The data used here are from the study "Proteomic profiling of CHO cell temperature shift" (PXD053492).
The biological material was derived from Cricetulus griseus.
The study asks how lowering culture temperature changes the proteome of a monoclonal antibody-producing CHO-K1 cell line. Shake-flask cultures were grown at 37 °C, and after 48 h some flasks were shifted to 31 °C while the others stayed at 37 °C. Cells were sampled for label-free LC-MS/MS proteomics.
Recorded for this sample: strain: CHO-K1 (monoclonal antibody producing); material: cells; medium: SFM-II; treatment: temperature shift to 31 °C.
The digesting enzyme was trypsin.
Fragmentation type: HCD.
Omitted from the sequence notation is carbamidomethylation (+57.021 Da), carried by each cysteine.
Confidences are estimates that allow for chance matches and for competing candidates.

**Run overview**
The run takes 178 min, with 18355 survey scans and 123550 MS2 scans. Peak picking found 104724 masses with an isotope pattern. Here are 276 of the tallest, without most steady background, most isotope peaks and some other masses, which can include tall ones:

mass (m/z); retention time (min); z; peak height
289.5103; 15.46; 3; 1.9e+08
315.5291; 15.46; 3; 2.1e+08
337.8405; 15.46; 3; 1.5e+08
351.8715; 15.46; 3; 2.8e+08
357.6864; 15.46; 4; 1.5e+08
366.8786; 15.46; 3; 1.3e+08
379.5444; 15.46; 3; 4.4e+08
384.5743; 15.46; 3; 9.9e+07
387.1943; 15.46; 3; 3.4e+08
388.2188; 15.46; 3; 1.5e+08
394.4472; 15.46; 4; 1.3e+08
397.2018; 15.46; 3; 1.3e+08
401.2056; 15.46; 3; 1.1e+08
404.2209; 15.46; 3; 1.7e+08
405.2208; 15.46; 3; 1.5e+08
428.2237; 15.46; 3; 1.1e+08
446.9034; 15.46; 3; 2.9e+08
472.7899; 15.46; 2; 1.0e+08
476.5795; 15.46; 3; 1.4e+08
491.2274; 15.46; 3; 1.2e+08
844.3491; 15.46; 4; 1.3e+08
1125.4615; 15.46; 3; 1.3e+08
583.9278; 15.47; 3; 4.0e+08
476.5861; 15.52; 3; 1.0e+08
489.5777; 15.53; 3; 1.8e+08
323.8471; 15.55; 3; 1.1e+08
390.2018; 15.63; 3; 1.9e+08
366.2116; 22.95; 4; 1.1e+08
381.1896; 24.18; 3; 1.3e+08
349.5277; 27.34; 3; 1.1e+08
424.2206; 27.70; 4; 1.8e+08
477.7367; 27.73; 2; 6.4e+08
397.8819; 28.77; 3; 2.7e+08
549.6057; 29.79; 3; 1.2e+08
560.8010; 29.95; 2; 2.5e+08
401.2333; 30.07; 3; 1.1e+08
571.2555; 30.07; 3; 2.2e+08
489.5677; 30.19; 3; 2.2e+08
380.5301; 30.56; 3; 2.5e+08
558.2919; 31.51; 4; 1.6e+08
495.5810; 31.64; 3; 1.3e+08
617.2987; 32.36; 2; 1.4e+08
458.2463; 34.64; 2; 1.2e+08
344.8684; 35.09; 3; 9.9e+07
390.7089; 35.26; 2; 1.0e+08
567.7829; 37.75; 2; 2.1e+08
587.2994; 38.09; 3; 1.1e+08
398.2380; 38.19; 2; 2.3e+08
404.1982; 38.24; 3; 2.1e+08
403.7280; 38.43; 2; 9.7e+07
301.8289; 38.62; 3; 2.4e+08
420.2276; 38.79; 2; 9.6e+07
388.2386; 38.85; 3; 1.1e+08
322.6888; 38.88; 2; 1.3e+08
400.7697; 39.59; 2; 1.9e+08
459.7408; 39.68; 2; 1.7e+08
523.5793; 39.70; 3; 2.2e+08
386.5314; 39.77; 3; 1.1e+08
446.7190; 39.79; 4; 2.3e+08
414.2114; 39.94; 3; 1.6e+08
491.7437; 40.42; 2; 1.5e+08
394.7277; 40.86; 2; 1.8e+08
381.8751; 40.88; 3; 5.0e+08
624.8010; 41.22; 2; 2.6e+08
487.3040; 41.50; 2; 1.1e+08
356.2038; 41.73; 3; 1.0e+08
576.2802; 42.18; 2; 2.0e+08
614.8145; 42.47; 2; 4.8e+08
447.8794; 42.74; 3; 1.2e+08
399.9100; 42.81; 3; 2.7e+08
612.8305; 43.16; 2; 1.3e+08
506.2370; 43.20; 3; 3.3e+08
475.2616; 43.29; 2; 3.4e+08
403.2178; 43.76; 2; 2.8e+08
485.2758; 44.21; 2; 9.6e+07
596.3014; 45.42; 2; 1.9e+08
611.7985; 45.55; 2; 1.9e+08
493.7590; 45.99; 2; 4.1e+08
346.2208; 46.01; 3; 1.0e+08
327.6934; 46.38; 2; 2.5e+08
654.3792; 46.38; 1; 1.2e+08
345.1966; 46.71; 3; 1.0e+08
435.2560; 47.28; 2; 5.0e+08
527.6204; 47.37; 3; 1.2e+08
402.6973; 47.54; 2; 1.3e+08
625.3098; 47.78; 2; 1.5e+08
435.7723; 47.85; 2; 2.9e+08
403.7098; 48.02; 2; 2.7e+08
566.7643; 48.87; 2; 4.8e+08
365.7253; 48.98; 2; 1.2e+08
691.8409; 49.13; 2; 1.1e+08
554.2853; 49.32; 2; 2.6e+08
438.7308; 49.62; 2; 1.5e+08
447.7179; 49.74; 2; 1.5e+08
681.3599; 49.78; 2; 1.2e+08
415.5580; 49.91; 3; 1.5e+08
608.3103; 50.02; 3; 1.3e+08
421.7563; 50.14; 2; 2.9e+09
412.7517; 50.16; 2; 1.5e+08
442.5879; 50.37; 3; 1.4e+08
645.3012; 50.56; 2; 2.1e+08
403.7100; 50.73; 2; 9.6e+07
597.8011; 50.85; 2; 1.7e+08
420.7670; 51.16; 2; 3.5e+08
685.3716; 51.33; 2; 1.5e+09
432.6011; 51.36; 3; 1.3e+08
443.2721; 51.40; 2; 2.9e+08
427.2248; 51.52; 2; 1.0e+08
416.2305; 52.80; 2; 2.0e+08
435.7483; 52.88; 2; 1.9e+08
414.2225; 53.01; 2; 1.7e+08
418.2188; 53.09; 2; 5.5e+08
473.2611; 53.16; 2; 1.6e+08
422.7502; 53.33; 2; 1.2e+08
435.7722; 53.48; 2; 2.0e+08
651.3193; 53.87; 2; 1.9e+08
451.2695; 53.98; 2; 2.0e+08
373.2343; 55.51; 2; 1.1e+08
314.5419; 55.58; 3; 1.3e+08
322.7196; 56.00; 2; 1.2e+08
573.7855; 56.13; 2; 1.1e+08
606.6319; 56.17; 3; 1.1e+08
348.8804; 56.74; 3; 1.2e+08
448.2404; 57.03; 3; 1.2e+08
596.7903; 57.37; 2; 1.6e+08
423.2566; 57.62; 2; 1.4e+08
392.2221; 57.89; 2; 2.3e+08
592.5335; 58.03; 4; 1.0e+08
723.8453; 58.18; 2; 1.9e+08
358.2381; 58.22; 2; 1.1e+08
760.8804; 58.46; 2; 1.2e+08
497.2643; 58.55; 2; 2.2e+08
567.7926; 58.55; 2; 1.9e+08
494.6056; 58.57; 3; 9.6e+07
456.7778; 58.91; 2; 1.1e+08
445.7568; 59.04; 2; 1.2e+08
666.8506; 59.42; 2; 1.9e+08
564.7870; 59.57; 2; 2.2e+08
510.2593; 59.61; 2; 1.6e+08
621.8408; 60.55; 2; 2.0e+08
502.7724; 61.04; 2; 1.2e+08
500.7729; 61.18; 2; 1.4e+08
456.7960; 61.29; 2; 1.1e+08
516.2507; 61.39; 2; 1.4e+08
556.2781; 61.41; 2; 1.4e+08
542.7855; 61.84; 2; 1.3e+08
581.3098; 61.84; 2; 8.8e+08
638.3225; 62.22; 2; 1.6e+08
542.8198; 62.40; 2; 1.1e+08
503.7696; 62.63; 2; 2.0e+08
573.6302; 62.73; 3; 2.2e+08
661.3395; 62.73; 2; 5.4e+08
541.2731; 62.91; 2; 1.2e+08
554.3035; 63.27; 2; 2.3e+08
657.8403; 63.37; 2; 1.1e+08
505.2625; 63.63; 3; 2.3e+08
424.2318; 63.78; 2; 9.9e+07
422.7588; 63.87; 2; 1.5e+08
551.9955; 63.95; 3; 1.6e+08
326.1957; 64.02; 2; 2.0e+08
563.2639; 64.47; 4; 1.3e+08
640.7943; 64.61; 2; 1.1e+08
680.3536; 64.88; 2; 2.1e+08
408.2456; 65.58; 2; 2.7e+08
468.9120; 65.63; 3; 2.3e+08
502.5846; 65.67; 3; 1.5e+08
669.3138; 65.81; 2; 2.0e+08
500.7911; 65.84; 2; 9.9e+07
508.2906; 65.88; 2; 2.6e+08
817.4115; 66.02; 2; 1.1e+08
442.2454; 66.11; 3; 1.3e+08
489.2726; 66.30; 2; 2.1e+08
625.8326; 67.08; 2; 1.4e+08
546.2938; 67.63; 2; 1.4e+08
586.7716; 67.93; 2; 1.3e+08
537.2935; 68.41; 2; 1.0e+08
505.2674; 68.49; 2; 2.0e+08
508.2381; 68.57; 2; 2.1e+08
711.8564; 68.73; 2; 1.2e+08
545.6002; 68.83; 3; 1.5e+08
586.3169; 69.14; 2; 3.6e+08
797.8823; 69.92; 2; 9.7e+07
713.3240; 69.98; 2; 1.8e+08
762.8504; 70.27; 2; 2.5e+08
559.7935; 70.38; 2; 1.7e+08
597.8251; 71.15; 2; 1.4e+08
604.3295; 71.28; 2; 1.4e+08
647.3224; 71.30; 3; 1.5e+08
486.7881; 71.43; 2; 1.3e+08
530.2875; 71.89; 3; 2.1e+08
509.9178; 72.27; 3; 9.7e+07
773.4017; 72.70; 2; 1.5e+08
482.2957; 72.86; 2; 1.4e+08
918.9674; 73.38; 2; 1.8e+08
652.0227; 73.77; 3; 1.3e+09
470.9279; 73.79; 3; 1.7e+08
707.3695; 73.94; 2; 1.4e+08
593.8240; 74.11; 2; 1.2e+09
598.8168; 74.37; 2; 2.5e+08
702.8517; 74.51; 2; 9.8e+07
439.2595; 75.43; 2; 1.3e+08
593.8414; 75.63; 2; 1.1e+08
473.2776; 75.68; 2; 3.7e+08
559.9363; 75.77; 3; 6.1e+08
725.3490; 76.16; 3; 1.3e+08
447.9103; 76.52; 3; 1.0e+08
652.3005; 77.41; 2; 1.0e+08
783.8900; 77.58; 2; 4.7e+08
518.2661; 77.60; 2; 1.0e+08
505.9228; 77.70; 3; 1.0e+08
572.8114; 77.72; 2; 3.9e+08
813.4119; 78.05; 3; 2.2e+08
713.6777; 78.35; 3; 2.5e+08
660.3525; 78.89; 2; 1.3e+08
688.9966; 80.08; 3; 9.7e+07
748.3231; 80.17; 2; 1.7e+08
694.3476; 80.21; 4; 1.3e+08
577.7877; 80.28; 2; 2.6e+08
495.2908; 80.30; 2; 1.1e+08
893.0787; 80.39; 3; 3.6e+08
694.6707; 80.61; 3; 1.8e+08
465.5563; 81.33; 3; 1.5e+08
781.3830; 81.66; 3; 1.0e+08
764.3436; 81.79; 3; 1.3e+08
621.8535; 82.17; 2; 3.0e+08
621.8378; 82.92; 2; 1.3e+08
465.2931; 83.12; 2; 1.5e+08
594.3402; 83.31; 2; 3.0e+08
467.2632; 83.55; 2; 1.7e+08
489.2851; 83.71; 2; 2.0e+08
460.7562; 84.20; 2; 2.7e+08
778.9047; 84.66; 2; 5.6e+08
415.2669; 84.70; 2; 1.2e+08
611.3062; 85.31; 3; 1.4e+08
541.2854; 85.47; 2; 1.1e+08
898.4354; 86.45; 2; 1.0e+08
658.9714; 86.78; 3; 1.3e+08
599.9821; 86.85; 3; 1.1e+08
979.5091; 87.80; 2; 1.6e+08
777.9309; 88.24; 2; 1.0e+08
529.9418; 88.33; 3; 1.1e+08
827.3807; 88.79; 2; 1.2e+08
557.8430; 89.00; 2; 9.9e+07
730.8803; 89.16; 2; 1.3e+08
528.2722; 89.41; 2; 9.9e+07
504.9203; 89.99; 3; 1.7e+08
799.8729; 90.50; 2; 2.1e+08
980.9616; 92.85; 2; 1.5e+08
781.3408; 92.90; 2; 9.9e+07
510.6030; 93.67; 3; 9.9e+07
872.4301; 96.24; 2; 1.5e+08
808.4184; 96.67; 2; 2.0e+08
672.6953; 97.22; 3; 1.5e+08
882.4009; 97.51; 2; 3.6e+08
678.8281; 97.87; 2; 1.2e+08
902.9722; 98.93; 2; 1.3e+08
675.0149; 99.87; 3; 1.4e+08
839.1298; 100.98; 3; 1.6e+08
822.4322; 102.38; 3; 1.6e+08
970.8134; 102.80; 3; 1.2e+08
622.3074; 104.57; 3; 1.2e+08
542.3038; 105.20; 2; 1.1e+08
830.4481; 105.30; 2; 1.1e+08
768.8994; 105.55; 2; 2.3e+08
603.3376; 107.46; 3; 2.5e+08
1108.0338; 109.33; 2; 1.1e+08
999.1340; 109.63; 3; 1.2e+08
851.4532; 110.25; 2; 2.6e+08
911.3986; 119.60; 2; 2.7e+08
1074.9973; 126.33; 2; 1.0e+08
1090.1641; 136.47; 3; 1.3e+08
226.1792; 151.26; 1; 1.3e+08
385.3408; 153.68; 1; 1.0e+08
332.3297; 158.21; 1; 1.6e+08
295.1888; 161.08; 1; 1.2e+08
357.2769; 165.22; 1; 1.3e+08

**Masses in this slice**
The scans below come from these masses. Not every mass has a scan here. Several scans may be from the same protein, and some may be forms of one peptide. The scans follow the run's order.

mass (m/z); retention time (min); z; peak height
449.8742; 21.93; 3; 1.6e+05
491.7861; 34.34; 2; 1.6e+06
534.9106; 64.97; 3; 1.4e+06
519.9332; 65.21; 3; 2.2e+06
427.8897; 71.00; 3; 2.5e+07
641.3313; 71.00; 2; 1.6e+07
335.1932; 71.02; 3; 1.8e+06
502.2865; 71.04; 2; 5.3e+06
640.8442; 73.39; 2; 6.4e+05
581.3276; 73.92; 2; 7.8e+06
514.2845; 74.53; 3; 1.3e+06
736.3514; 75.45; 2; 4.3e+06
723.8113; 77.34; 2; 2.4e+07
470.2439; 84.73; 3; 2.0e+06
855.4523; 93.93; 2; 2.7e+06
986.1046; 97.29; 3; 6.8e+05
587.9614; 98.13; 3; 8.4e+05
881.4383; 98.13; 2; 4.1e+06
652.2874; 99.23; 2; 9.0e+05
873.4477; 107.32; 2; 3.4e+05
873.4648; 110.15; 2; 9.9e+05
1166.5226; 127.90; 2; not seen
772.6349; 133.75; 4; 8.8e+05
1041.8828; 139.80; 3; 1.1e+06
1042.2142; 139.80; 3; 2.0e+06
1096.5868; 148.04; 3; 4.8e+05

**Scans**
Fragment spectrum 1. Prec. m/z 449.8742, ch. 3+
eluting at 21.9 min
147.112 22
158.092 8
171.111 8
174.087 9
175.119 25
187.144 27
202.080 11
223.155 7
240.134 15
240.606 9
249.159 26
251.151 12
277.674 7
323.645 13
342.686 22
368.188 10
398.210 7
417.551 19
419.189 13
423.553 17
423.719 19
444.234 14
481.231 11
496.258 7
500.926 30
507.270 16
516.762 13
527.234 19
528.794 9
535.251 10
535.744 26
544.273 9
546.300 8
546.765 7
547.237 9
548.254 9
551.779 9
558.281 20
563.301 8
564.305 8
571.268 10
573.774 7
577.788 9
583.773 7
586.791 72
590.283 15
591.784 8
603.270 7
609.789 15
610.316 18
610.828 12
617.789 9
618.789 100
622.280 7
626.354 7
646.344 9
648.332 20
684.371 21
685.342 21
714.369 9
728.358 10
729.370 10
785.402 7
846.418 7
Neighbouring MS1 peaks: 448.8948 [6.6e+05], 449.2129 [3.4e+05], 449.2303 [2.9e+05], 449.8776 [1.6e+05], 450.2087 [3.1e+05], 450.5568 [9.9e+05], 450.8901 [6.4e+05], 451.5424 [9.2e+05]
Call: NSNADAEDKLDR (confidence 90%)
From: Polyglutamine-binding protein 1 (Pqbp1, G3HNC8)
Annotation: 158.092: y1-NH3, 174.087: a2, 175.119: y1, 202.080: b2, 423.719: y7^2, 481.231: y8^2, 516.762: y9^2, 573.774: y10^2, 646.344: y5, 846.418: y7

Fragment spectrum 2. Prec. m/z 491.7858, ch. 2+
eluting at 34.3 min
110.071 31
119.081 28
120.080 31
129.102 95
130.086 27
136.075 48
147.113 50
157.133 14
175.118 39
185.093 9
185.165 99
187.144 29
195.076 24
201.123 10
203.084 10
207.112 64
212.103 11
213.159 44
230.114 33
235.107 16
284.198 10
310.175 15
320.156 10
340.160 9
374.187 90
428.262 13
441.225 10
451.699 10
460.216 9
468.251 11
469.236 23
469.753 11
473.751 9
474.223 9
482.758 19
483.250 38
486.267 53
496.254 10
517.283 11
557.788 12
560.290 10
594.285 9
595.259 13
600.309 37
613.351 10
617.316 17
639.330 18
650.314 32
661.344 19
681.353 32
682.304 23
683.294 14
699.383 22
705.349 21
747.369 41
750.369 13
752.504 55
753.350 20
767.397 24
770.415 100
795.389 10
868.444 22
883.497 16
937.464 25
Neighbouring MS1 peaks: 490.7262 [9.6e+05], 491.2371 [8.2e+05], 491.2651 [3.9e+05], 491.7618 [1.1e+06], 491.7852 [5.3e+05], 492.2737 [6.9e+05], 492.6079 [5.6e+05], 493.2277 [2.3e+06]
Call: VLAVNPQNK (confidence 99%)
From: peptidylprolyl isomerase (Fkbp5, G3HZU7)
Annotation: 129.102: y1-H2O, 130.086: y1-NH3, 147.113: y1, 185.165: a2, 213.159: b2, 284.198: b3, 340.160: internal NPQ, 469.236: y4-NH3, 486.267: y4, 600.309: y5, 699.383: y6, 770.415: y7, 883.497: y8

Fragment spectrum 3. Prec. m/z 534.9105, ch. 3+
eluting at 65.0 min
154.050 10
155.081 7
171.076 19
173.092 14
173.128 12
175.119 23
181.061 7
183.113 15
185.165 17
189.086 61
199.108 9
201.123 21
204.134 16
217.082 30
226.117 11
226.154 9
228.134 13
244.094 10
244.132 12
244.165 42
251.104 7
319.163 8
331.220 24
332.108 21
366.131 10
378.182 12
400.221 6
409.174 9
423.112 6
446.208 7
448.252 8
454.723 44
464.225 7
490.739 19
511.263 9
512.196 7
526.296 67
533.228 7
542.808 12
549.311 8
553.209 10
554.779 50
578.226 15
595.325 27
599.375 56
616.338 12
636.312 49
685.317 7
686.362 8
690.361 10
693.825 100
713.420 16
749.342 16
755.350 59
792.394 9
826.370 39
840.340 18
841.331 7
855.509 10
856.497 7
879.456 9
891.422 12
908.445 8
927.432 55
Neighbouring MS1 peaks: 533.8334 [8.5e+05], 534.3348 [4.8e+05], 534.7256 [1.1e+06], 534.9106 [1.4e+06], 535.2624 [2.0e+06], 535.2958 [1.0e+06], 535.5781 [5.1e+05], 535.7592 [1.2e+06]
Call: SEDYSLPAYMDRR (confidence 99%)
From: Cytochrome c oxidase subunit 4 (LOC100770670, G3GRW1)
Annotation: 175.119: y1, 189.086: a2, 217.082: b2, 331.220: y2, 332.108: b3, 366.131: internal DYS, 446.208: y7-NH3^2, 454.723: y7^2, 511.263: y8^2, 554.779: y9^2, 578.226: internal PAYMD, 636.312: y10^2, 685.317: y11-NH3^2, 693.825: y11^2, 749.342: y12-H2O^2, 908.445: y7
Probable second peptide in the scan: AATACFGFPK (2+, m/z 535.26): 244.165: y2, 448.252: y4, 595.325: y5, 755.350: y6, 927.432: y8

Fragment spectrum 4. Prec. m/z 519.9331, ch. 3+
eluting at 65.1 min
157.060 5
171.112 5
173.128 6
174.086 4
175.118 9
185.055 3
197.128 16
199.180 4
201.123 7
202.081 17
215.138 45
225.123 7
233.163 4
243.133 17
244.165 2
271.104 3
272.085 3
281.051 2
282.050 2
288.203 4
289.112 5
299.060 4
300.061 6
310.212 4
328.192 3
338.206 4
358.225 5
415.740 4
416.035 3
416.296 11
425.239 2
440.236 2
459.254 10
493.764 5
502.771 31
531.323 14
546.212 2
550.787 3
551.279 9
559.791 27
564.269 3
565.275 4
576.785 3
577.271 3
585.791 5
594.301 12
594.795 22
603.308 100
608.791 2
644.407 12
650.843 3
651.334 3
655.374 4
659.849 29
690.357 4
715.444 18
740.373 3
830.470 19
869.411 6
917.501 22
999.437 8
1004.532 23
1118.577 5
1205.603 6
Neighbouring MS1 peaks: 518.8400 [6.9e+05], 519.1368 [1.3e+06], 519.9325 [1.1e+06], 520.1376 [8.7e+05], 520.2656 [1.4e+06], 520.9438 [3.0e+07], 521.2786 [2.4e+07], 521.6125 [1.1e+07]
Call: FLAPEAGGRDSPGGAR (confidence 60%)
From: Centrosomal protein 85-like (Cep85l, A0A8C2M835), if the peptide is right
Annotation: 175.118: y1, 233.163: a2, 551.279: b11^2, 565.275: y12^2

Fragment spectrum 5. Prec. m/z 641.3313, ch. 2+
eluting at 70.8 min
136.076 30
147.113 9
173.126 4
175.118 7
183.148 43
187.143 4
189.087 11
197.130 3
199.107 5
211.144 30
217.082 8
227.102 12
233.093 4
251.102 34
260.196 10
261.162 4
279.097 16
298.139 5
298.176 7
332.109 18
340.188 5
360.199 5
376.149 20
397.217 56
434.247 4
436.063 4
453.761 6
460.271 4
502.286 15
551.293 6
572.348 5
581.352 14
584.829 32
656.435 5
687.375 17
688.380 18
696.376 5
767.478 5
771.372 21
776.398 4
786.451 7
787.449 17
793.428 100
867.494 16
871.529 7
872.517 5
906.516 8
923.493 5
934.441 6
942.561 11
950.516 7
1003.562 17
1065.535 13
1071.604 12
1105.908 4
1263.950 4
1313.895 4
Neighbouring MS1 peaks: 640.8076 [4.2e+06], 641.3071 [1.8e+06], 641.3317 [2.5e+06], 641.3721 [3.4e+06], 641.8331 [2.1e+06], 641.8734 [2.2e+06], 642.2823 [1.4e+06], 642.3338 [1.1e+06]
Call: DYPLPDVAHVR (confidence 99%)
From: Cytochrome c oxidase subunit 4 (LOC100770670, G3GRW1)
Annotation: 136.076: immonium Y, 175.118: y1, 251.102: a2, 279.097: b2, 376.149: b3, 397.217: y7^2, 453.761: y8^2, 502.286: y9^2, 581.352: y5, 696.376: y6, 776.398: y7-NH3, 793.428: y7, 906.516: y8, 1003.562: y9
Probable second peptide in the scan: LPEASQSPLVLK (2+, m/z 641.37): 147.113: y1, 211.144: b2, 260.196: y2, 340.188: b3, 656.435: y6, 942.561: y9, 1071.604: y10

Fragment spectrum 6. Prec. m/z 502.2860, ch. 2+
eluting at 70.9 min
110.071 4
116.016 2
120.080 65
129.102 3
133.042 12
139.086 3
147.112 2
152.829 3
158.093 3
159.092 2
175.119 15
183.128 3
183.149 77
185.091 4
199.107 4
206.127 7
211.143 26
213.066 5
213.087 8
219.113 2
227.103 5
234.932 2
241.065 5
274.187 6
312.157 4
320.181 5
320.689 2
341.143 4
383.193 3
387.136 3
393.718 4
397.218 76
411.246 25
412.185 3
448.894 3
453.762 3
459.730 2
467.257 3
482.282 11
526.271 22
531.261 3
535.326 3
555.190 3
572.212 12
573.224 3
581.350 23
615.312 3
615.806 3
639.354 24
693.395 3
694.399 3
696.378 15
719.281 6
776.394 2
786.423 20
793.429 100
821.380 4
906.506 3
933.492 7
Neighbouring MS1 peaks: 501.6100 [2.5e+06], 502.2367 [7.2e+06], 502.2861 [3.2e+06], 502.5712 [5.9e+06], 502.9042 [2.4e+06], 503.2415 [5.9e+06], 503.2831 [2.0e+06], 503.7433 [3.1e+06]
Compared with scan 5, this peptide measures about 278.09 Da lighter. Recurring here: scan 5's y1, y5, y6, y7, y7^2, y8 and y8^2.
Call: PLPDVAHVR (confidence 99%)
From: Cytochrome c oxidase subunit 4 (LOC100770670, G3GRW1)
Annotation: 110.071: immonium H, 158.093: y1-NH3, 175.119: y1, 183.149: a2, 185.091: internal PD-CO, 211.143: b2, 213.087: internal PD, 274.187: y2, 312.157: internal PDV, 383.193: internal PDVA, 397.218: y7^2, 411.246: y3, 453.762: y8^2, 482.282: y4, 581.350: y5, 696.378: y6, 793.429: y7, 906.506: y8

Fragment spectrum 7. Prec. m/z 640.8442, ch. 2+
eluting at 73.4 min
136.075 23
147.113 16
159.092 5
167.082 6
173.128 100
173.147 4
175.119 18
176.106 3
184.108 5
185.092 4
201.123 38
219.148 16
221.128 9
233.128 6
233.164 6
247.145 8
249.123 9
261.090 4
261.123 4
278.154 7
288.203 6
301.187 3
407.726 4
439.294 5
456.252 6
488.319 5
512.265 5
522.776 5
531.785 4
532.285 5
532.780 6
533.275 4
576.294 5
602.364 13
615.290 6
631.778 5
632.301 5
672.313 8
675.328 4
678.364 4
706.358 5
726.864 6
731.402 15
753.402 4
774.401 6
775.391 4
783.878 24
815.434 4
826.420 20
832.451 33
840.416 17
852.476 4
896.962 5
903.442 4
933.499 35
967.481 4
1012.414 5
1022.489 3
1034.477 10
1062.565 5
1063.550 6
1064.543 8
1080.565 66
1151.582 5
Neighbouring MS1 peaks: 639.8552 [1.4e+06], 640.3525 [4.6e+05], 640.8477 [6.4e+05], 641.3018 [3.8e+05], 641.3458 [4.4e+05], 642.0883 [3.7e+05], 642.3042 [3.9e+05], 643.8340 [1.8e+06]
Call: TVFTTENSILR (confidence 99%)
From: CTP synthase (Ctps2, A0A8C2MNL1)
Annotation: 173.128: a2, 175.119: y1, 201.123: b2, 219.148: internal VF-CO, 221.128: internal FT-CO, 247.145: internal VF, 249.123: internal FT, 288.203: y2, 407.726: y7-H2O^2, 488.319: y4, 531.785: y9-H2O^2, 602.364: y5, 731.402: y6, 832.451: y7, 933.499: y8, 1062.565: y9-H2O, 1063.550: y9-NH3, 1080.565: y9

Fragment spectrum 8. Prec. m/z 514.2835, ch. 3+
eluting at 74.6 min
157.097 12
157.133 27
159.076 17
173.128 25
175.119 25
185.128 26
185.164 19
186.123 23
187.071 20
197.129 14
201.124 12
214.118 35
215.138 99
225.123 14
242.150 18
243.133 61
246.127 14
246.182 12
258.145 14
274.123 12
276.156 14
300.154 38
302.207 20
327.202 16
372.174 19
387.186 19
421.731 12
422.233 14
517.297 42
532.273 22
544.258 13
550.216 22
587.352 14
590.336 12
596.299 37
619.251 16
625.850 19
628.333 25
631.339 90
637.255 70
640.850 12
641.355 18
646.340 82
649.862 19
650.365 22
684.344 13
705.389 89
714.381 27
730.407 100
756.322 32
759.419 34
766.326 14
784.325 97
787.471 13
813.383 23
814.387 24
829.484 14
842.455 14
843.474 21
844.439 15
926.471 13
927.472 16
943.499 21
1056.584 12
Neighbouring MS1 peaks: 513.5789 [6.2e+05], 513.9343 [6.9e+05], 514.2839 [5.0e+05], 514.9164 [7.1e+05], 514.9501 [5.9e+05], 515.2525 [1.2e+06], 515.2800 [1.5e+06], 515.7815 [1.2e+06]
Call: LEELLTHPSFQVK (confidence 99%)
From: NOC4 like (Noc4l, A0A8C2QD60)
Annotation: 215.138: a2, 225.123: b2-H2O, 243.133: b2, 246.182: y2, 372.174: b3, 421.731: y7^2, 590.336: y5-H2O, 640.850: y11-H2O^2, 641.355: y11-NH3^2, 649.862: y11^2, 650.365: y11^2+i, 705.389: y6, 714.381: y12^2, 842.455: y7, 926.471: y8-NH3, 943.499: y8, 1056.584: y9
Probable second peptide in the scan: DRYDSFIELQEK (3+, m/z 514.92): 276.156: y2, 517.297: y4, 637.255: b5, 646.340: y5, 784.325: b6

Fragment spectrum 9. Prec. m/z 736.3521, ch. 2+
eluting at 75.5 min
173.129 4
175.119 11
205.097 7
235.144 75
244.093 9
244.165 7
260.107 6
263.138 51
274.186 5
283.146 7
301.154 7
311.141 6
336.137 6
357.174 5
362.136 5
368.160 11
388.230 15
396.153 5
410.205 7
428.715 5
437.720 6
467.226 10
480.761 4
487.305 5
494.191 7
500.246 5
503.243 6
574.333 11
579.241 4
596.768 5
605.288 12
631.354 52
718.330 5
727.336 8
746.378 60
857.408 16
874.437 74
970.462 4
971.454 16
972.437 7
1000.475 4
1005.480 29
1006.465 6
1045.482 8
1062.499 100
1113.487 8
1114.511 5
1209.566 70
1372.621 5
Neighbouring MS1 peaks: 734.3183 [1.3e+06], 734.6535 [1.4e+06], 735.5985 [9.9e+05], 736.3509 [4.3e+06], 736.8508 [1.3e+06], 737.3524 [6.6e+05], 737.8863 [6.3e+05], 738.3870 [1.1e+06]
Call: VYFGMQDGSVNVR (confidence 99%)
From: Ribose-5-phosphate isomerase (Rpia, A0A8C2LY38)
Annotation: 175.119: y1, 205.097: internal FG, 235.144: a2, 244.093: internal QD, 260.107: internal MQ, 263.138: b2, 274.186: y2, 283.146: internal YF-CO, 311.141: internal YF, 336.137: internal FGM, 368.160: internal YFG, 388.230: y3, 410.205: b3, 428.715: y8-H2O^2, 437.720: y8^2, 467.226: b4, 487.305: y4, 503.243: y9^2, 574.333: y5, 596.768: y11-NH3^2, 605.288: y11^2, 631.354: y6, 727.336: p-H2O^2, 746.378: y7, 857.408: y8-NH3, 874.437: y8, 1005.480: y9, 1045.482: y10-NH3, 1062.499: y10, 1209.566: y11, 1372.621: y12

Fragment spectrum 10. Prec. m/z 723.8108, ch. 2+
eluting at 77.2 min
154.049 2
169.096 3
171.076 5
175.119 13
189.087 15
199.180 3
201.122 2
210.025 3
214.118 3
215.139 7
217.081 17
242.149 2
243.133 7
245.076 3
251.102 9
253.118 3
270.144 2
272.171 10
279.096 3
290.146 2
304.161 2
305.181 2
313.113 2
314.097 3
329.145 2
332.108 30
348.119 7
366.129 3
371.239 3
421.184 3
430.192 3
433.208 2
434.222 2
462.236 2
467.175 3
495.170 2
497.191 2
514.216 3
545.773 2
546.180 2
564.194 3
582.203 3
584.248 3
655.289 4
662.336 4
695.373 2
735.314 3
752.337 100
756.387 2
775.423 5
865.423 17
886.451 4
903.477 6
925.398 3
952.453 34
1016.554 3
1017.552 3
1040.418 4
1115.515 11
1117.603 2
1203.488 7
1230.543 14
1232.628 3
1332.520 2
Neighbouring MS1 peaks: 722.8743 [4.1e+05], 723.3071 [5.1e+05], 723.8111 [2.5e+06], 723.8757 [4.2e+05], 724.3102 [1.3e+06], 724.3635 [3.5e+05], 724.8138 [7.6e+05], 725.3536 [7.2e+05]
Relative to scan 3, this peptide measures about 156.10 Da lighter. Shared peaks include scan 3's b2, b3 and y1. Moved by the same mass: that scan's y7 to 752.337 (y6 here).
Call: SEDYSLPAYMDR (confidence 99%)
From: Cytochrome c oxidase subunit 4 (LOC100770670, G3GRW1)
Annotation: 169.096: internal PA, 175.119: y1, 189.087: a2, 201.122: internal SL, 217.081: b2, 245.076: internal ED, 251.102: internal YS, 279.096: internal DY, 290.146: y2, 314.097: b3-H2O, 332.108: b3, 348.119: internal DYS-H2O, 366.129: internal DYS, 421.184: y3, 467.175: a4, 495.170: b4, 564.194: b5-H2O, 582.203: b5, 584.248: y4, 655.289: y5, 735.314: y6-NH3, 752.337: y6, 865.423: y7, 952.453: y8, 1115.515: y9, 1230.543: y10
Probable second peptide in the scan: VNDTIQIDLETGK (2+, m/z 723.37): 214.118: b2, 305.181: y3, 329.145: b3, 430.192: b4, 434.222: y4, 662.336: y6, 775.423: y7, 903.477: y8, 1016.554: y9, 1117.603: y10, 1232.628: y11

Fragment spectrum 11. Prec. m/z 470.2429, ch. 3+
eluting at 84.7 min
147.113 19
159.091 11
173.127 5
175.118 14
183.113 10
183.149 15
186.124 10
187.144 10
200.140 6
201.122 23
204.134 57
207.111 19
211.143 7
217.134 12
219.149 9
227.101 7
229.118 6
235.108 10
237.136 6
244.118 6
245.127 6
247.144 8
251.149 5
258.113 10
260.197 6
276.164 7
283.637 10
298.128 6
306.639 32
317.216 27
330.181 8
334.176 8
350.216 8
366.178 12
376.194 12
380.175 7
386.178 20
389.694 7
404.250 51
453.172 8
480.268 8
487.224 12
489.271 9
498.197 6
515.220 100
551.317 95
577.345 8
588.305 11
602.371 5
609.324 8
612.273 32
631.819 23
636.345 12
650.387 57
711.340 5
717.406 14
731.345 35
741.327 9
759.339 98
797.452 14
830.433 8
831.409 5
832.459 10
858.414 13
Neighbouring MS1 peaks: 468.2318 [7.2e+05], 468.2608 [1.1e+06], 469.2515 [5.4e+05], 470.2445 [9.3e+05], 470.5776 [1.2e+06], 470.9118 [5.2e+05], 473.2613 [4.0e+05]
Call: DRNEPFVFSLGK (confidence 99%)
From: peptidylprolyl isomerase (Fkbp5, G3HZU7)
Annotation: 147.113: y1, 173.127: internal SL-CO, 183.113: internal SL-H2O, 186.124: y2-H2O, 201.122: internal SL, 204.134: y2, 207.111: internal FS-CO, 217.134: internal PF-CO, 219.149: internal FV-CO, 227.101: internal EP, 235.108: internal FS, 245.127: internal PF, 247.144: internal FV, 258.113: b4^2, 276.164: y5^2, 298.128: b5-NH3^2, 306.639: b5^2, 317.216: y3, 334.176: internal VFS, 380.175: b6^2, 386.178: b3, 404.250: y4, 487.224: a4, 498.197: b4-NH3, 515.220: b4, 551.317: y5, 612.273: b5, 631.819: b11^2, 650.387: y6, 731.345: a6, 741.327: b6-H2O, 759.339: b6, 797.452: y7, 858.414: b7

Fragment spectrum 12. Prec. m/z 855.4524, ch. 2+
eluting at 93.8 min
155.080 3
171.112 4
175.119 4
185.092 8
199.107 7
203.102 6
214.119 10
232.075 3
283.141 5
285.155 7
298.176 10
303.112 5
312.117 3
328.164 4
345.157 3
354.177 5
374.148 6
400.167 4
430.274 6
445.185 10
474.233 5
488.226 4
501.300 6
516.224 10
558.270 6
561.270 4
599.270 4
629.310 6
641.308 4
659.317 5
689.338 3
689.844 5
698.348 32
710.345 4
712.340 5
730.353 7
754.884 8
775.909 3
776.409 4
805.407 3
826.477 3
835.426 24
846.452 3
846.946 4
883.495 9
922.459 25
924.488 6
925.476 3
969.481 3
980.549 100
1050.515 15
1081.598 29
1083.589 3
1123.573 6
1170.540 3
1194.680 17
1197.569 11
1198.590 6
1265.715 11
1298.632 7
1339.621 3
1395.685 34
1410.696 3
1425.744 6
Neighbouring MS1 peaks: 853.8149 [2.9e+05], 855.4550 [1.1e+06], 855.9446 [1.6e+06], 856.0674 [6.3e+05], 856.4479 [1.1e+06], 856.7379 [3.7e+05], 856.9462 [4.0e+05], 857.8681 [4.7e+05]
Call: AAAACALTPGPLADLAAR (confidence 99%)
From: UDP-N-acetylhexosamine pyrophosphorylase-like protein 1 (I79_023952, G3IJB9)
Annotation: 155.080: internal PG, 171.112: internal TP-CO, 175.119: y1, 199.107: internal TP, 214.119: b3, 232.075: internal AC, 285.155: b4, 303.112: internal AAC, 345.157: internal CAL, 374.148: internal AAAC, 430.274: y4, 445.185: b5, 488.226: a6, 516.224: b6, 629.310: b7, 712.340: b8-H2O, 730.353: b8, 775.909: y16-NH3^2, 776.409: y16-NH3^2+i, 826.477: y8, 846.452: p-H2O^2, 846.946: p-NH3^2, 883.495: y9, 980.549: y10, 1081.598: y11, 1194.680: y12, 1265.715: y13, 1425.744: y14
Probable second peptide in the scan: TTLPTFQSPEFSVTR (2+, m/z 855.94): 203.102: b2, 835.426: y7, 922.459: y8, 1050.515: y9, 1298.632: y11, 1395.685: y12

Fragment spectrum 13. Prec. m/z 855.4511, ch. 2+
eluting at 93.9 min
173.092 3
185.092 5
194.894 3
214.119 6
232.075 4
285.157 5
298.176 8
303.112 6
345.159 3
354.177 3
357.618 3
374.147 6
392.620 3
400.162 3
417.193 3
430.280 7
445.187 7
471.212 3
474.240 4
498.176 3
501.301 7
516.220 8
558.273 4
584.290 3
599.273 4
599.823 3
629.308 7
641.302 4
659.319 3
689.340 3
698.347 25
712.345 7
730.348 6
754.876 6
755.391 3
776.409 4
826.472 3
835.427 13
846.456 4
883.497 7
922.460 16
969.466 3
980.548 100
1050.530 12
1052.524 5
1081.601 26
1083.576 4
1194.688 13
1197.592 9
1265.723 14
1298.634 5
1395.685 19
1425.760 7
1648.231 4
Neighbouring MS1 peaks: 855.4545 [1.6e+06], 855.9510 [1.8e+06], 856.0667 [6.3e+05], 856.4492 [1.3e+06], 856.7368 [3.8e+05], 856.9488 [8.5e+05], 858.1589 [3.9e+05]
The same precursor as scan 12 and at about the same time. Recurring here: that scan's y4, y8, y9, y10, y11, y12, y13 and y14.
Call: AAAACALTPGPLADLAAR (confidence 99%)
From: UDP-N-acetylhexosamine pyrophosphorylase-like protein 1 (I79_023952, G3IJB9)
Annotation: 214.119: b3, 232.075: internal AC, 285.157: b4, 303.112: internal AAC, 345.159: internal CAL, 374.147: internal AAAC, 417.193: a5, 430.280: y4, 445.187: b5, 516.220: b6, 629.308: b7, 712.345: b8-H2O, 730.348: b8, 826.472: y8, 846.456: p-H2O^2, 883.497: y9, 980.548: y10, 1081.601: y11, 1194.688: y12, 1265.723: y13, 1425.760: y14
Probable second peptide in the scan: TTLPTFQSPEFSVTR (2+, m/z 855.94): 835.427: y7, 922.460: y8, 1050.530: y9, 1197.592: y10, 1298.634: y11, 1395.685: y12

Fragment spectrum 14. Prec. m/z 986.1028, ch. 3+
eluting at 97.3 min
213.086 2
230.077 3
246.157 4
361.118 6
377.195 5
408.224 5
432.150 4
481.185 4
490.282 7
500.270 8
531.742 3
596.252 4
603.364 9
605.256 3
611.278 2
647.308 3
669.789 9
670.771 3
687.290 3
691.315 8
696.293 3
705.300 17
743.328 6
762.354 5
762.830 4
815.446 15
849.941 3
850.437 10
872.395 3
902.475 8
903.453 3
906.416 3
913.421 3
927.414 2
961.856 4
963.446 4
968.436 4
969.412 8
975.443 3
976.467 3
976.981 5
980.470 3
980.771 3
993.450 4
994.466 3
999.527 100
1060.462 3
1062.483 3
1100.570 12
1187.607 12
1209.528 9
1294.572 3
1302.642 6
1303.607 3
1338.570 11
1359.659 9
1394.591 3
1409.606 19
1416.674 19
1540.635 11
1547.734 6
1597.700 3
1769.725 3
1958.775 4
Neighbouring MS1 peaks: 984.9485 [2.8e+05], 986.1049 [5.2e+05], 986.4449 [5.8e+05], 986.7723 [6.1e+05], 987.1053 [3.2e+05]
Call: DMPHPLAGSSSEEAMGGDSTPSPDLLMAR (confidence 99%)
From: Sorting nexin-30 (Snx30, A0A8C2MR99)
Annotation: 213.086: internal PD, 230.077: internal GGD, 246.157: y2, 361.118: internal MGGD, 377.195: y3, 408.224: y7^2, 481.185: b4, 490.282: y4, 500.270: y9^2, 531.742: b11-H2O^2, 596.252: b12-H2O^2, 603.364: y5, 605.256: b12^2, 669.789: b13^2, 691.315: b6, 696.293: b14-H2O^2, 705.300: b14^2, 762.354: b7, 815.446: y7, 902.475: y8, 906.416: b9, 975.443: b10-H2O, 993.450: b10, 999.527: y9, 1060.462: y21-H2O^2, 1062.483: b11-H2O, 1100.570: y10, 1187.607: y11, 1209.528: b12, 1302.642: y12, 1338.570: b13, 1359.659: y13, 1409.606: b14, 1416.674: y14, 1540.635: b15, 1547.734: y15, 1769.725: b18

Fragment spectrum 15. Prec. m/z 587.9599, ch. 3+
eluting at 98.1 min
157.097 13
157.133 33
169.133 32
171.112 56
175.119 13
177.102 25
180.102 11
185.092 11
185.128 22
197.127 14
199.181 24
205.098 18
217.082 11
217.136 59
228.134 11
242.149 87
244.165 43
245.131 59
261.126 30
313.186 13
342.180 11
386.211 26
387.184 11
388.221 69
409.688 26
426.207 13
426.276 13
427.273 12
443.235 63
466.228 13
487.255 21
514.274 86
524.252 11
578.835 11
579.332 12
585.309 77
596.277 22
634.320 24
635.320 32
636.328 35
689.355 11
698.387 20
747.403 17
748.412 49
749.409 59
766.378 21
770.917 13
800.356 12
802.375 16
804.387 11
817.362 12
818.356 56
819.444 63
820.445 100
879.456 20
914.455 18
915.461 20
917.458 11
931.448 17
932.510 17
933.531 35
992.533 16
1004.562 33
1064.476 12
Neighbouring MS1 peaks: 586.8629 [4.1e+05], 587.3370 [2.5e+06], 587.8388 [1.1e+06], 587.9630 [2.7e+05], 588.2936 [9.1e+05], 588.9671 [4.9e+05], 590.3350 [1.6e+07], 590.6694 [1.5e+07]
Call: GFLNSSELSELAAGPNR (confidence 99%)
From: Elongation factor Ts, mitochondrial (Tsfm, G3HW62)
Annotation: 175.119: y1, 177.102: a2, 205.098: b2, 313.186: internal LAAG, 386.211: y3, 426.207: y4-NH3, 443.235: y4, 514.274: y5, 585.309: y6, 698.387: y7, 914.455: y9, 915.461: y9+i, 1064.476: b10

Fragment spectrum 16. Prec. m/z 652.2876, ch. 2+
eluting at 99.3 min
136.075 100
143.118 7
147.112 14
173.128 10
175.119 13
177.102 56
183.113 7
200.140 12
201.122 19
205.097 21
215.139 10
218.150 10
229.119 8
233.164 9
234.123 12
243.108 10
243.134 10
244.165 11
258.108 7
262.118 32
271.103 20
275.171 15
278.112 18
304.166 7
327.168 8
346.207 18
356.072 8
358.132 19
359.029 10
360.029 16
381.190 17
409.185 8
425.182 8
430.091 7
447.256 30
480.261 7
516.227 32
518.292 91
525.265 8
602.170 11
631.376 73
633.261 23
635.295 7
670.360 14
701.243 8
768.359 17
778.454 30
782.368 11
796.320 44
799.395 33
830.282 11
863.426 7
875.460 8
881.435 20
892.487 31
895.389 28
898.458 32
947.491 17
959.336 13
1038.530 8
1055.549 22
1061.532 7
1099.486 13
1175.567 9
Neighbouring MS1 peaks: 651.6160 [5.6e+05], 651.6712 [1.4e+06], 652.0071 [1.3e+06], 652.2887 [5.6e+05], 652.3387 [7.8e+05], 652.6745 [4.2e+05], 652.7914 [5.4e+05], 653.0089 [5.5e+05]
Call: GFGFVYFQSHD (confidence 99%)
From: Heterogeneous nuclear ribonucleoprotein A0 (A0A8C2LJU2)
Annotation: 136.075: immonium Y, 177.102: a2, 205.097: b2, 234.123: a3, 262.118: b3, 271.103: y2, 304.166: internal GFV, 358.132: y3, 381.190: a4, 409.185: b4, 633.261: y5, 796.320: y6, 895.389: y7, 1099.486: y9

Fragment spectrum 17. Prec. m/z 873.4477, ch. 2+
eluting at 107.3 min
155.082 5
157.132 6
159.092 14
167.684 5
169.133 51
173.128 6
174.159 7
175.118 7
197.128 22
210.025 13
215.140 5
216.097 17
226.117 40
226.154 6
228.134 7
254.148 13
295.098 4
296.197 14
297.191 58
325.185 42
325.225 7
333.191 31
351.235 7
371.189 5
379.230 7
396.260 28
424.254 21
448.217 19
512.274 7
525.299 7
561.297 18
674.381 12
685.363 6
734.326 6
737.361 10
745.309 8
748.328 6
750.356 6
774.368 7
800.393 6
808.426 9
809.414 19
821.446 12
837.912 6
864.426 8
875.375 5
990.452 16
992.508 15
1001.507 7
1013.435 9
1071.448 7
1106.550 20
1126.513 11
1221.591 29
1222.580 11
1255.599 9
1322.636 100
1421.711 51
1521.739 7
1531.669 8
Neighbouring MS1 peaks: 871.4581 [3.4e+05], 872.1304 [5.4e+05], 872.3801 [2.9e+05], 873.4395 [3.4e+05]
Call: AGPVVTDNGNFILDWK (confidence 99%)
From: Ribose-5-phosphate isomerase (Rpia, A0A8C2LY38)
Annotation: 155.082: internal GP, 159.092: immonium W, 169.133: internal PV-CO, 197.128: internal PV, 226.117: b3, 254.148: internal GPV, 296.197: internal PVV, 297.191: a4, 325.185: b4, 333.191: y2, 396.260: a5, 424.254: b5, 448.217: y3, 525.299: b6, 561.297: y4, 674.381: y5, 800.393: y14-H2O^2, 809.414: y14^2, 821.446: y6, 837.912: y15^2, 864.426: p-H2O^2, 992.508: y8, 1106.550: y9, 1221.591: y10, 1322.636: y11, 1421.711: y12

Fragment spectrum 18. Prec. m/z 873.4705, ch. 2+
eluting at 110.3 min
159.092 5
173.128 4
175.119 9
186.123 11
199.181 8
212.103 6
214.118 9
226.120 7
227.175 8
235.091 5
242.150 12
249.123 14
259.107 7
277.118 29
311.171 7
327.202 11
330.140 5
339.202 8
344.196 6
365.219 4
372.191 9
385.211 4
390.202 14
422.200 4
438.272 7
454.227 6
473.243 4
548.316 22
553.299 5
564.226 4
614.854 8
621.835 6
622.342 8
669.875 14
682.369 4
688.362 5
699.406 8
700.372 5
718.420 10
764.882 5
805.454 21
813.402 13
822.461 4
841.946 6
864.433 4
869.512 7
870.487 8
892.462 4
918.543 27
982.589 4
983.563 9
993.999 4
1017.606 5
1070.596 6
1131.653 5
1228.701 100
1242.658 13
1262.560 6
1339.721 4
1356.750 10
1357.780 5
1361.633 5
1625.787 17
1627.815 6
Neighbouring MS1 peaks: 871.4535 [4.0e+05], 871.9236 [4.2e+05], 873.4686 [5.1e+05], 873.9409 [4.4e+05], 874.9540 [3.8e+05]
Call: EFIQPNVISGIPIYR (confidence 90%)
From: 2-oxoisovalerate dehydrogenase subunit alpha (Bckdha, A0A8C2MH58)
Annotation: 175.119: y1, 186.123: internal NV-CO, 212.103: internal PN, 214.118: internal NV, 226.120: internal QP, 242.150: internal IQ, 249.123: a2, 259.107: b2-H2O, 277.118: b2, 311.171: internal PNV, 327.202: internal NVI, 339.202: internal IQP, 372.191: b3-H2O, 390.202: b3, 548.316: y4, 614.854: y11^2, 669.875: y12-H2O^2, 718.420: y6, 805.454: y7, 918.543: y8, 1017.606: y9, 1131.653: y10, 1228.701: y11, 1339.721: y12-NH3, 1356.750: y12

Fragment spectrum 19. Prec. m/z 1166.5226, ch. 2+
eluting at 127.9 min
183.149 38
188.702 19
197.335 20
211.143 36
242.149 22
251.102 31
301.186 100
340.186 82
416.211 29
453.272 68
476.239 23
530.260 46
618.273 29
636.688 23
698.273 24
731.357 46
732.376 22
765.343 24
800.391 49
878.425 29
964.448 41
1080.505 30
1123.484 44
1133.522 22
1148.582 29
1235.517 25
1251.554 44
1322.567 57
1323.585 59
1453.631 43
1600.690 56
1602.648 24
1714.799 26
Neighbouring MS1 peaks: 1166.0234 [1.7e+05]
Call: DYPLELFMAQCYGNVNDPGK with an M+1 precursor (confidence 99%)
From: 2-oxoisovalerate dehydrogenase subunit alpha (Bckdha, A0A8C2MH58)
Annotation: 183.149: internal PL-CO, 211.143: internal PL, 251.102: a2, 301.186: y3, 340.186: internal PLE, 416.211: y4, 453.272: internal PLEL, 530.260: y5, 618.273: b5, 731.357: b6, 800.391: y8, 878.425: b7, 1080.505: b9, 1123.484: y10, 1251.554: y11, 1322.567: y12, 1453.631: y13, 1600.690: y14

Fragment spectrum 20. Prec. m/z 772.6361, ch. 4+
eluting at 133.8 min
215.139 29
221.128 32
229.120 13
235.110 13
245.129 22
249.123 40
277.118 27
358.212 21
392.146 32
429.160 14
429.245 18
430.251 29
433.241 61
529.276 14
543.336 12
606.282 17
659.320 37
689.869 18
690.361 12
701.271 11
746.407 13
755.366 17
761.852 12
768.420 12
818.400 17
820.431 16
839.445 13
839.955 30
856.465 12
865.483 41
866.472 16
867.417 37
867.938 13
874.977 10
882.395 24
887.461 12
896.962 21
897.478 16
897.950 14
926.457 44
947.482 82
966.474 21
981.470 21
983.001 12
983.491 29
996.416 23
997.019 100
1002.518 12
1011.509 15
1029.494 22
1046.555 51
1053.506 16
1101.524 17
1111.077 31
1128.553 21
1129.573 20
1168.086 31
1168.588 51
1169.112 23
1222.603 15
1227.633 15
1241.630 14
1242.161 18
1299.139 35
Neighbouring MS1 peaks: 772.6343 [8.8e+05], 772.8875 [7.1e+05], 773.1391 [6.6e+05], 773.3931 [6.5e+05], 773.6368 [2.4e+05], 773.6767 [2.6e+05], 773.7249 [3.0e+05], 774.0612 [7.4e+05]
Call: ITFEDFNEVVTDWILERDPHEEILK (confidence 99%)
From: Centrin-3 (Cetn3, G3HL74)
Annotation: 215.139: b2, 392.146: internal FED, 433.241: y7^2, 606.282: b5, 689.869: y11^2, 746.407: y12^2, 768.420: y6, 839.445: y13^2, 865.483: y7, 896.962: y14^2, 947.482: y15^2, 996.416: b8, 997.019: y16^2, 1046.555: y17^2, 1111.077: y18^2, 1168.086: y19^2, 1168.588: y19^2+i, 1241.630: y20^2, 1299.139: y21^2

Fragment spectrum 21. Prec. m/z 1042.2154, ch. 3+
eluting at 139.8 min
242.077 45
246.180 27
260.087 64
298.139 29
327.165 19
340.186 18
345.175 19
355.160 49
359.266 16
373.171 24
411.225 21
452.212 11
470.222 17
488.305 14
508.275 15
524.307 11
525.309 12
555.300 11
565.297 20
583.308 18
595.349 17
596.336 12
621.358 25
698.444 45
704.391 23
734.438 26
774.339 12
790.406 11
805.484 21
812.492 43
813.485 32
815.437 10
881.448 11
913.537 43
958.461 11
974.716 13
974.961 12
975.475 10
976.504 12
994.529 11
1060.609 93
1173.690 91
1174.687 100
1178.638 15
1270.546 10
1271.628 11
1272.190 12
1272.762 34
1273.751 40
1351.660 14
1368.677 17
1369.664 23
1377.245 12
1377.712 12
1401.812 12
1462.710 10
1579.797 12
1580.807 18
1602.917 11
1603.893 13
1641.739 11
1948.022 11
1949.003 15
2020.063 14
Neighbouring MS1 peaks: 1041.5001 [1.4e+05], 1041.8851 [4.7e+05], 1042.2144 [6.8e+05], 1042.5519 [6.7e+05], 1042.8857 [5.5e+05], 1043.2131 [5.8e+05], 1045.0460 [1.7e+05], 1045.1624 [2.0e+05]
Call: DGSIPLPAEILAGGCAGGSQVIFTNPLEIVK with an M+1 precursor (confidence 85%)
From: Calcium-binding mitochondrial carrier protein Aralar1 isoform X2 (Slc25a12, A0A8C2LM56)
Annotation: 242.077: b3-H2O, 246.180: y2, 260.087: b3, 298.139: internal PAE, 340.186: internal PLE, 345.175: a4, 355.160: b4-H2O, 359.266: y3, 373.171: b4, 411.225: internal LPAE, 452.212: b5-H2O, 470.222: b5, 488.305: y4, 508.275: internal PLPAE, 524.307: internal PAEIL, 525.309: internal PAEIL+i, 565.297: b6-H2O, 583.308: b6, 595.349: internal PAEILA, 621.358: internal PLPAEI, 698.444: y6, 812.492: y7, 913.537: y8, 1060.609: y9, 1173.690: y10, 1174.687: y10+i, 1272.762: y11, 1579.797: b17, 1580.807: b17+i

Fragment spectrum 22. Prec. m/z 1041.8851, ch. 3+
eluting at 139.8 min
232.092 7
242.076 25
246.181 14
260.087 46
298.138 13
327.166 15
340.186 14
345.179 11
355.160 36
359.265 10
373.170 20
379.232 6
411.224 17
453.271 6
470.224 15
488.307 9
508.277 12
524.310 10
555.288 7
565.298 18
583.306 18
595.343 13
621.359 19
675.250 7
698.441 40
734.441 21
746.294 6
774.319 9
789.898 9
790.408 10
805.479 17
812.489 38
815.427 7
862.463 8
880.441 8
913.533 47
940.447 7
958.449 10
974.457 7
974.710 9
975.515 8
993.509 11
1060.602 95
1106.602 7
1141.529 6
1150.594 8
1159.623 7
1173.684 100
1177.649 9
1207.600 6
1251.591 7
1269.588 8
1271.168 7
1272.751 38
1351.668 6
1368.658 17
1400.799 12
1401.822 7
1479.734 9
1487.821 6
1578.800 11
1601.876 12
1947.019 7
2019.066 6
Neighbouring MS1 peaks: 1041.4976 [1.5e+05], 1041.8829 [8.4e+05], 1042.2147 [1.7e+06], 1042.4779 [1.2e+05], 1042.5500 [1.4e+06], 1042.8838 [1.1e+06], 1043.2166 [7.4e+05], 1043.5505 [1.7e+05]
Call: DGSIPLPAEILAGGCAGGSQVIFTNPLEIVK (confidence 99%)
From: Calcium-binding mitochondrial carrier protein Aralar1 isoform X2 (Slc25a12, A0A8C2LM56)
Annotation: 232.092: a3, 242.076: b3-H2O, 246.181: y2, 260.087: b3, 298.138: internal PAE, 340.186: internal PLE, 345.179: a4, 355.160: b4-H2O, 359.265: y3, 373.170: b4, 379.232: internal PLPA, 411.224: internal LPAE, 453.271: internal PLEI, 470.224: b5, 488.307: y4, 508.277: internal PLPAE, 524.310: internal PAEIL, 565.298: b6-H2O, 583.306: b6, 595.343: internal PAEILA, 621.359: internal PLPAEI, 698.441: y6, 812.489: y7, 880.441: b9, 913.533: y8, 975.515: b10-H2O, 993.509: b10, 1060.602: y9, 1106.602: b11, 1159.623: b12-H2O, 1173.684: y10, 1177.649: b12, 1271.168: y25^2, 1272.751: y11, 1400.799: y12, 1487.821: y13, 1601.876: y15, 1947.019: y19

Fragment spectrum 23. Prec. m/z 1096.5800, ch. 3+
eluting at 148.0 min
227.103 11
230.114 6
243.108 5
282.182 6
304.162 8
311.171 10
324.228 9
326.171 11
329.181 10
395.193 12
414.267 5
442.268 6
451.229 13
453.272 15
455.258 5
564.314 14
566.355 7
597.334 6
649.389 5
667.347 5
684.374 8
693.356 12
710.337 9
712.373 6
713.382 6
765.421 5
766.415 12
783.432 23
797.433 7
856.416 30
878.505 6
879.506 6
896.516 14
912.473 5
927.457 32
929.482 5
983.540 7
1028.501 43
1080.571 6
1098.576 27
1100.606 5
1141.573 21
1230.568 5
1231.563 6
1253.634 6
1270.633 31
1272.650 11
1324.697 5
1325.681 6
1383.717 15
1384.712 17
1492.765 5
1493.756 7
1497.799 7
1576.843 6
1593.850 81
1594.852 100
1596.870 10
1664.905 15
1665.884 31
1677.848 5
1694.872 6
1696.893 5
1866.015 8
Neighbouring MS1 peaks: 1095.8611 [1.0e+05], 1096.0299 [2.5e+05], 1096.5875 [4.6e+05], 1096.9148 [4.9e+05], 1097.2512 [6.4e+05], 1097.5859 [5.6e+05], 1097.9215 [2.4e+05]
Call: AASVINQVLSDPEVSIAPLLELTAYEIFER (confidence 99%)
From: NOC4 like (Noc4l, A0A8C2QD60)
Annotation: 227.103: internal PE, 230.114: b3, 243.108: internal NQ, 282.182: internal IAP, 304.162: y2, 311.171: b4-H2O, 324.228: internal PLL, 326.171: internal PEV, 329.181: b4, 442.268: b5, 451.229: y3, 453.272: internal PLLE, 455.258: internal VINQ, 564.314: y4, 566.355: internal PLLEL, 667.347: b7-NH3, 684.374: b7, 693.356: y5, 765.421: b8-H2O, 766.415: b8-NH3, 783.432: b8, 797.433: y13^2, 856.416: y6, 878.505: b9-H2O, 879.506: b9-NH3, 896.516: b9, 927.457: y7, 983.540: b10, 1028.501: y8, 1080.571: b11-H2O, 1098.576: b11, 1141.573: y9, 1270.633: y10, 1324.697: b13, 1383.717: y11, 1384.712: y11+i, 1492.765: b15-H2O, 1493.756: b15-NH3, 1576.843: y13-NH3, 1593.850: y13, 1594.852: y13+i, 1664.905: y14, 1677.848: b17-NH3, 1694.872: b17

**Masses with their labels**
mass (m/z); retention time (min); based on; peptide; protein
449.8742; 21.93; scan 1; NSNADAEDKLDR; Pqbp1
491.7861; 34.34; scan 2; VLAVNPQNK; Fkbp5
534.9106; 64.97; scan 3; SEDYSLPAYMDRR; Cytochrome c oxidase subunit 4 (G3GRW1)
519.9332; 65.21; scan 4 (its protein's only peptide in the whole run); FLAPEAGGRDSPGGAR (uncertain); Cep85l, if the peptide is right (rests on one peptide)
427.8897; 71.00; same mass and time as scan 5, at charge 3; DYPLPDVAHVR; Cytochrome c oxidase subunit 4 (G3GRW1)
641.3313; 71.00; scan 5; DYPLPDVAHVR; Cytochrome c oxidase subunit 4 (G3GRW1)
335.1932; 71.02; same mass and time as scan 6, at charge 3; PLPDVAHVR; Cytochrome c oxidase subunit 4 (G3GRW1)
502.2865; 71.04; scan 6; PLPDVAHVR; Cytochrome c oxidase subunit 4 (G3GRW1)
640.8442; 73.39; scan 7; TVFTTENSILR; Ctps2
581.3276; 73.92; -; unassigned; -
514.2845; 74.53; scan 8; LEELLTHPSFQVK; Noc4l
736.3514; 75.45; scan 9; VYFGMQDGSVNVR; Rpia
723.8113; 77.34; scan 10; SEDYSLPAYMDR; Cytochrome c oxidase subunit 4 (G3GRW1)
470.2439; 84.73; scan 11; DRNEPFVFSLGK; Fkbp5
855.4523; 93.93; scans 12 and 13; AAAACALTPGPLADLAAR; UDP-N-acetylhexosamine pyrophosphorylase-like protein 1 (G3IJB9)
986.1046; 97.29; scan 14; DMPHPLAGSSSEEAMGGDSTPSPDLLMAR; Snx30
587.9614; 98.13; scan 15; GFLNSSELSELAAGPNR; Tsfm
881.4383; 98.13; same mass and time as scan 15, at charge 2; GFLNSSELSELAAGPNR; Tsfm
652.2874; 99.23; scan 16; GFGFVYFQSHD; Heterogeneous nuclear ribonucleoprotein A0 (A0A8C2LJU2)
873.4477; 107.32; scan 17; AGPVVTDNGNFILDWK; Rpia
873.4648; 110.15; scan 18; EFIQPNVISGIPIYR; Bckdha
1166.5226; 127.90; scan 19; DYPLELFMAQCYGNVNDPGK with an M+1 precursor; Bckdha
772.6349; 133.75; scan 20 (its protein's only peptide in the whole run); ITFEDFNEVVTDWILERDPHEEILK; Cetn3 (rests on one peptide)
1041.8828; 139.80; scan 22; DGSIPLPAEILAGGCAGGSQVIFTNPLEIVK; Slc25a12
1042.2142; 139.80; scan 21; DGSIPLPAEILAGGCAGGSQVIFTNPLEIVK with an M+1 precursor; Slc25a12
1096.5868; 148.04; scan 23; AASVINQVLSDPEVSIAPLLELTAYEIFER; Noc4l

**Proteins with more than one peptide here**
- Scans 2 and 11: 2 peptides of peptidylprolyl isomerase (Fkbp5, G3HZU7). These scans cover residues 72-83 and 377-385 of its 456 residues.
- Scans 3, 5, 6 and 10: 4 peptides of Cytochrome c oxidase subunit 4 (LOC100770670, G3GRW1). These scans cover residues 30-53 of its 169 residues.
- Scans 8 and 23: 2 peptides of NOC4 like (Noc4l, A0A8C2QD60). These scans cover residues 103-115 and 452-481 of its 516 residues.
- Scans 9 and 17: 2 peptides of Ribose-5-phosphate isomerase (Rpia, A0A8C2LY38). These scans cover residues 239-254 and 287-299 of its 303 residues.
- Scans 18 and 19: 2 peptides of 2-oxoisovalerate dehydrogenase subunit alpha (Bckdha, A0A8C2MH58). These scans cover residues 59-73 and 161-180 of its 438 residues.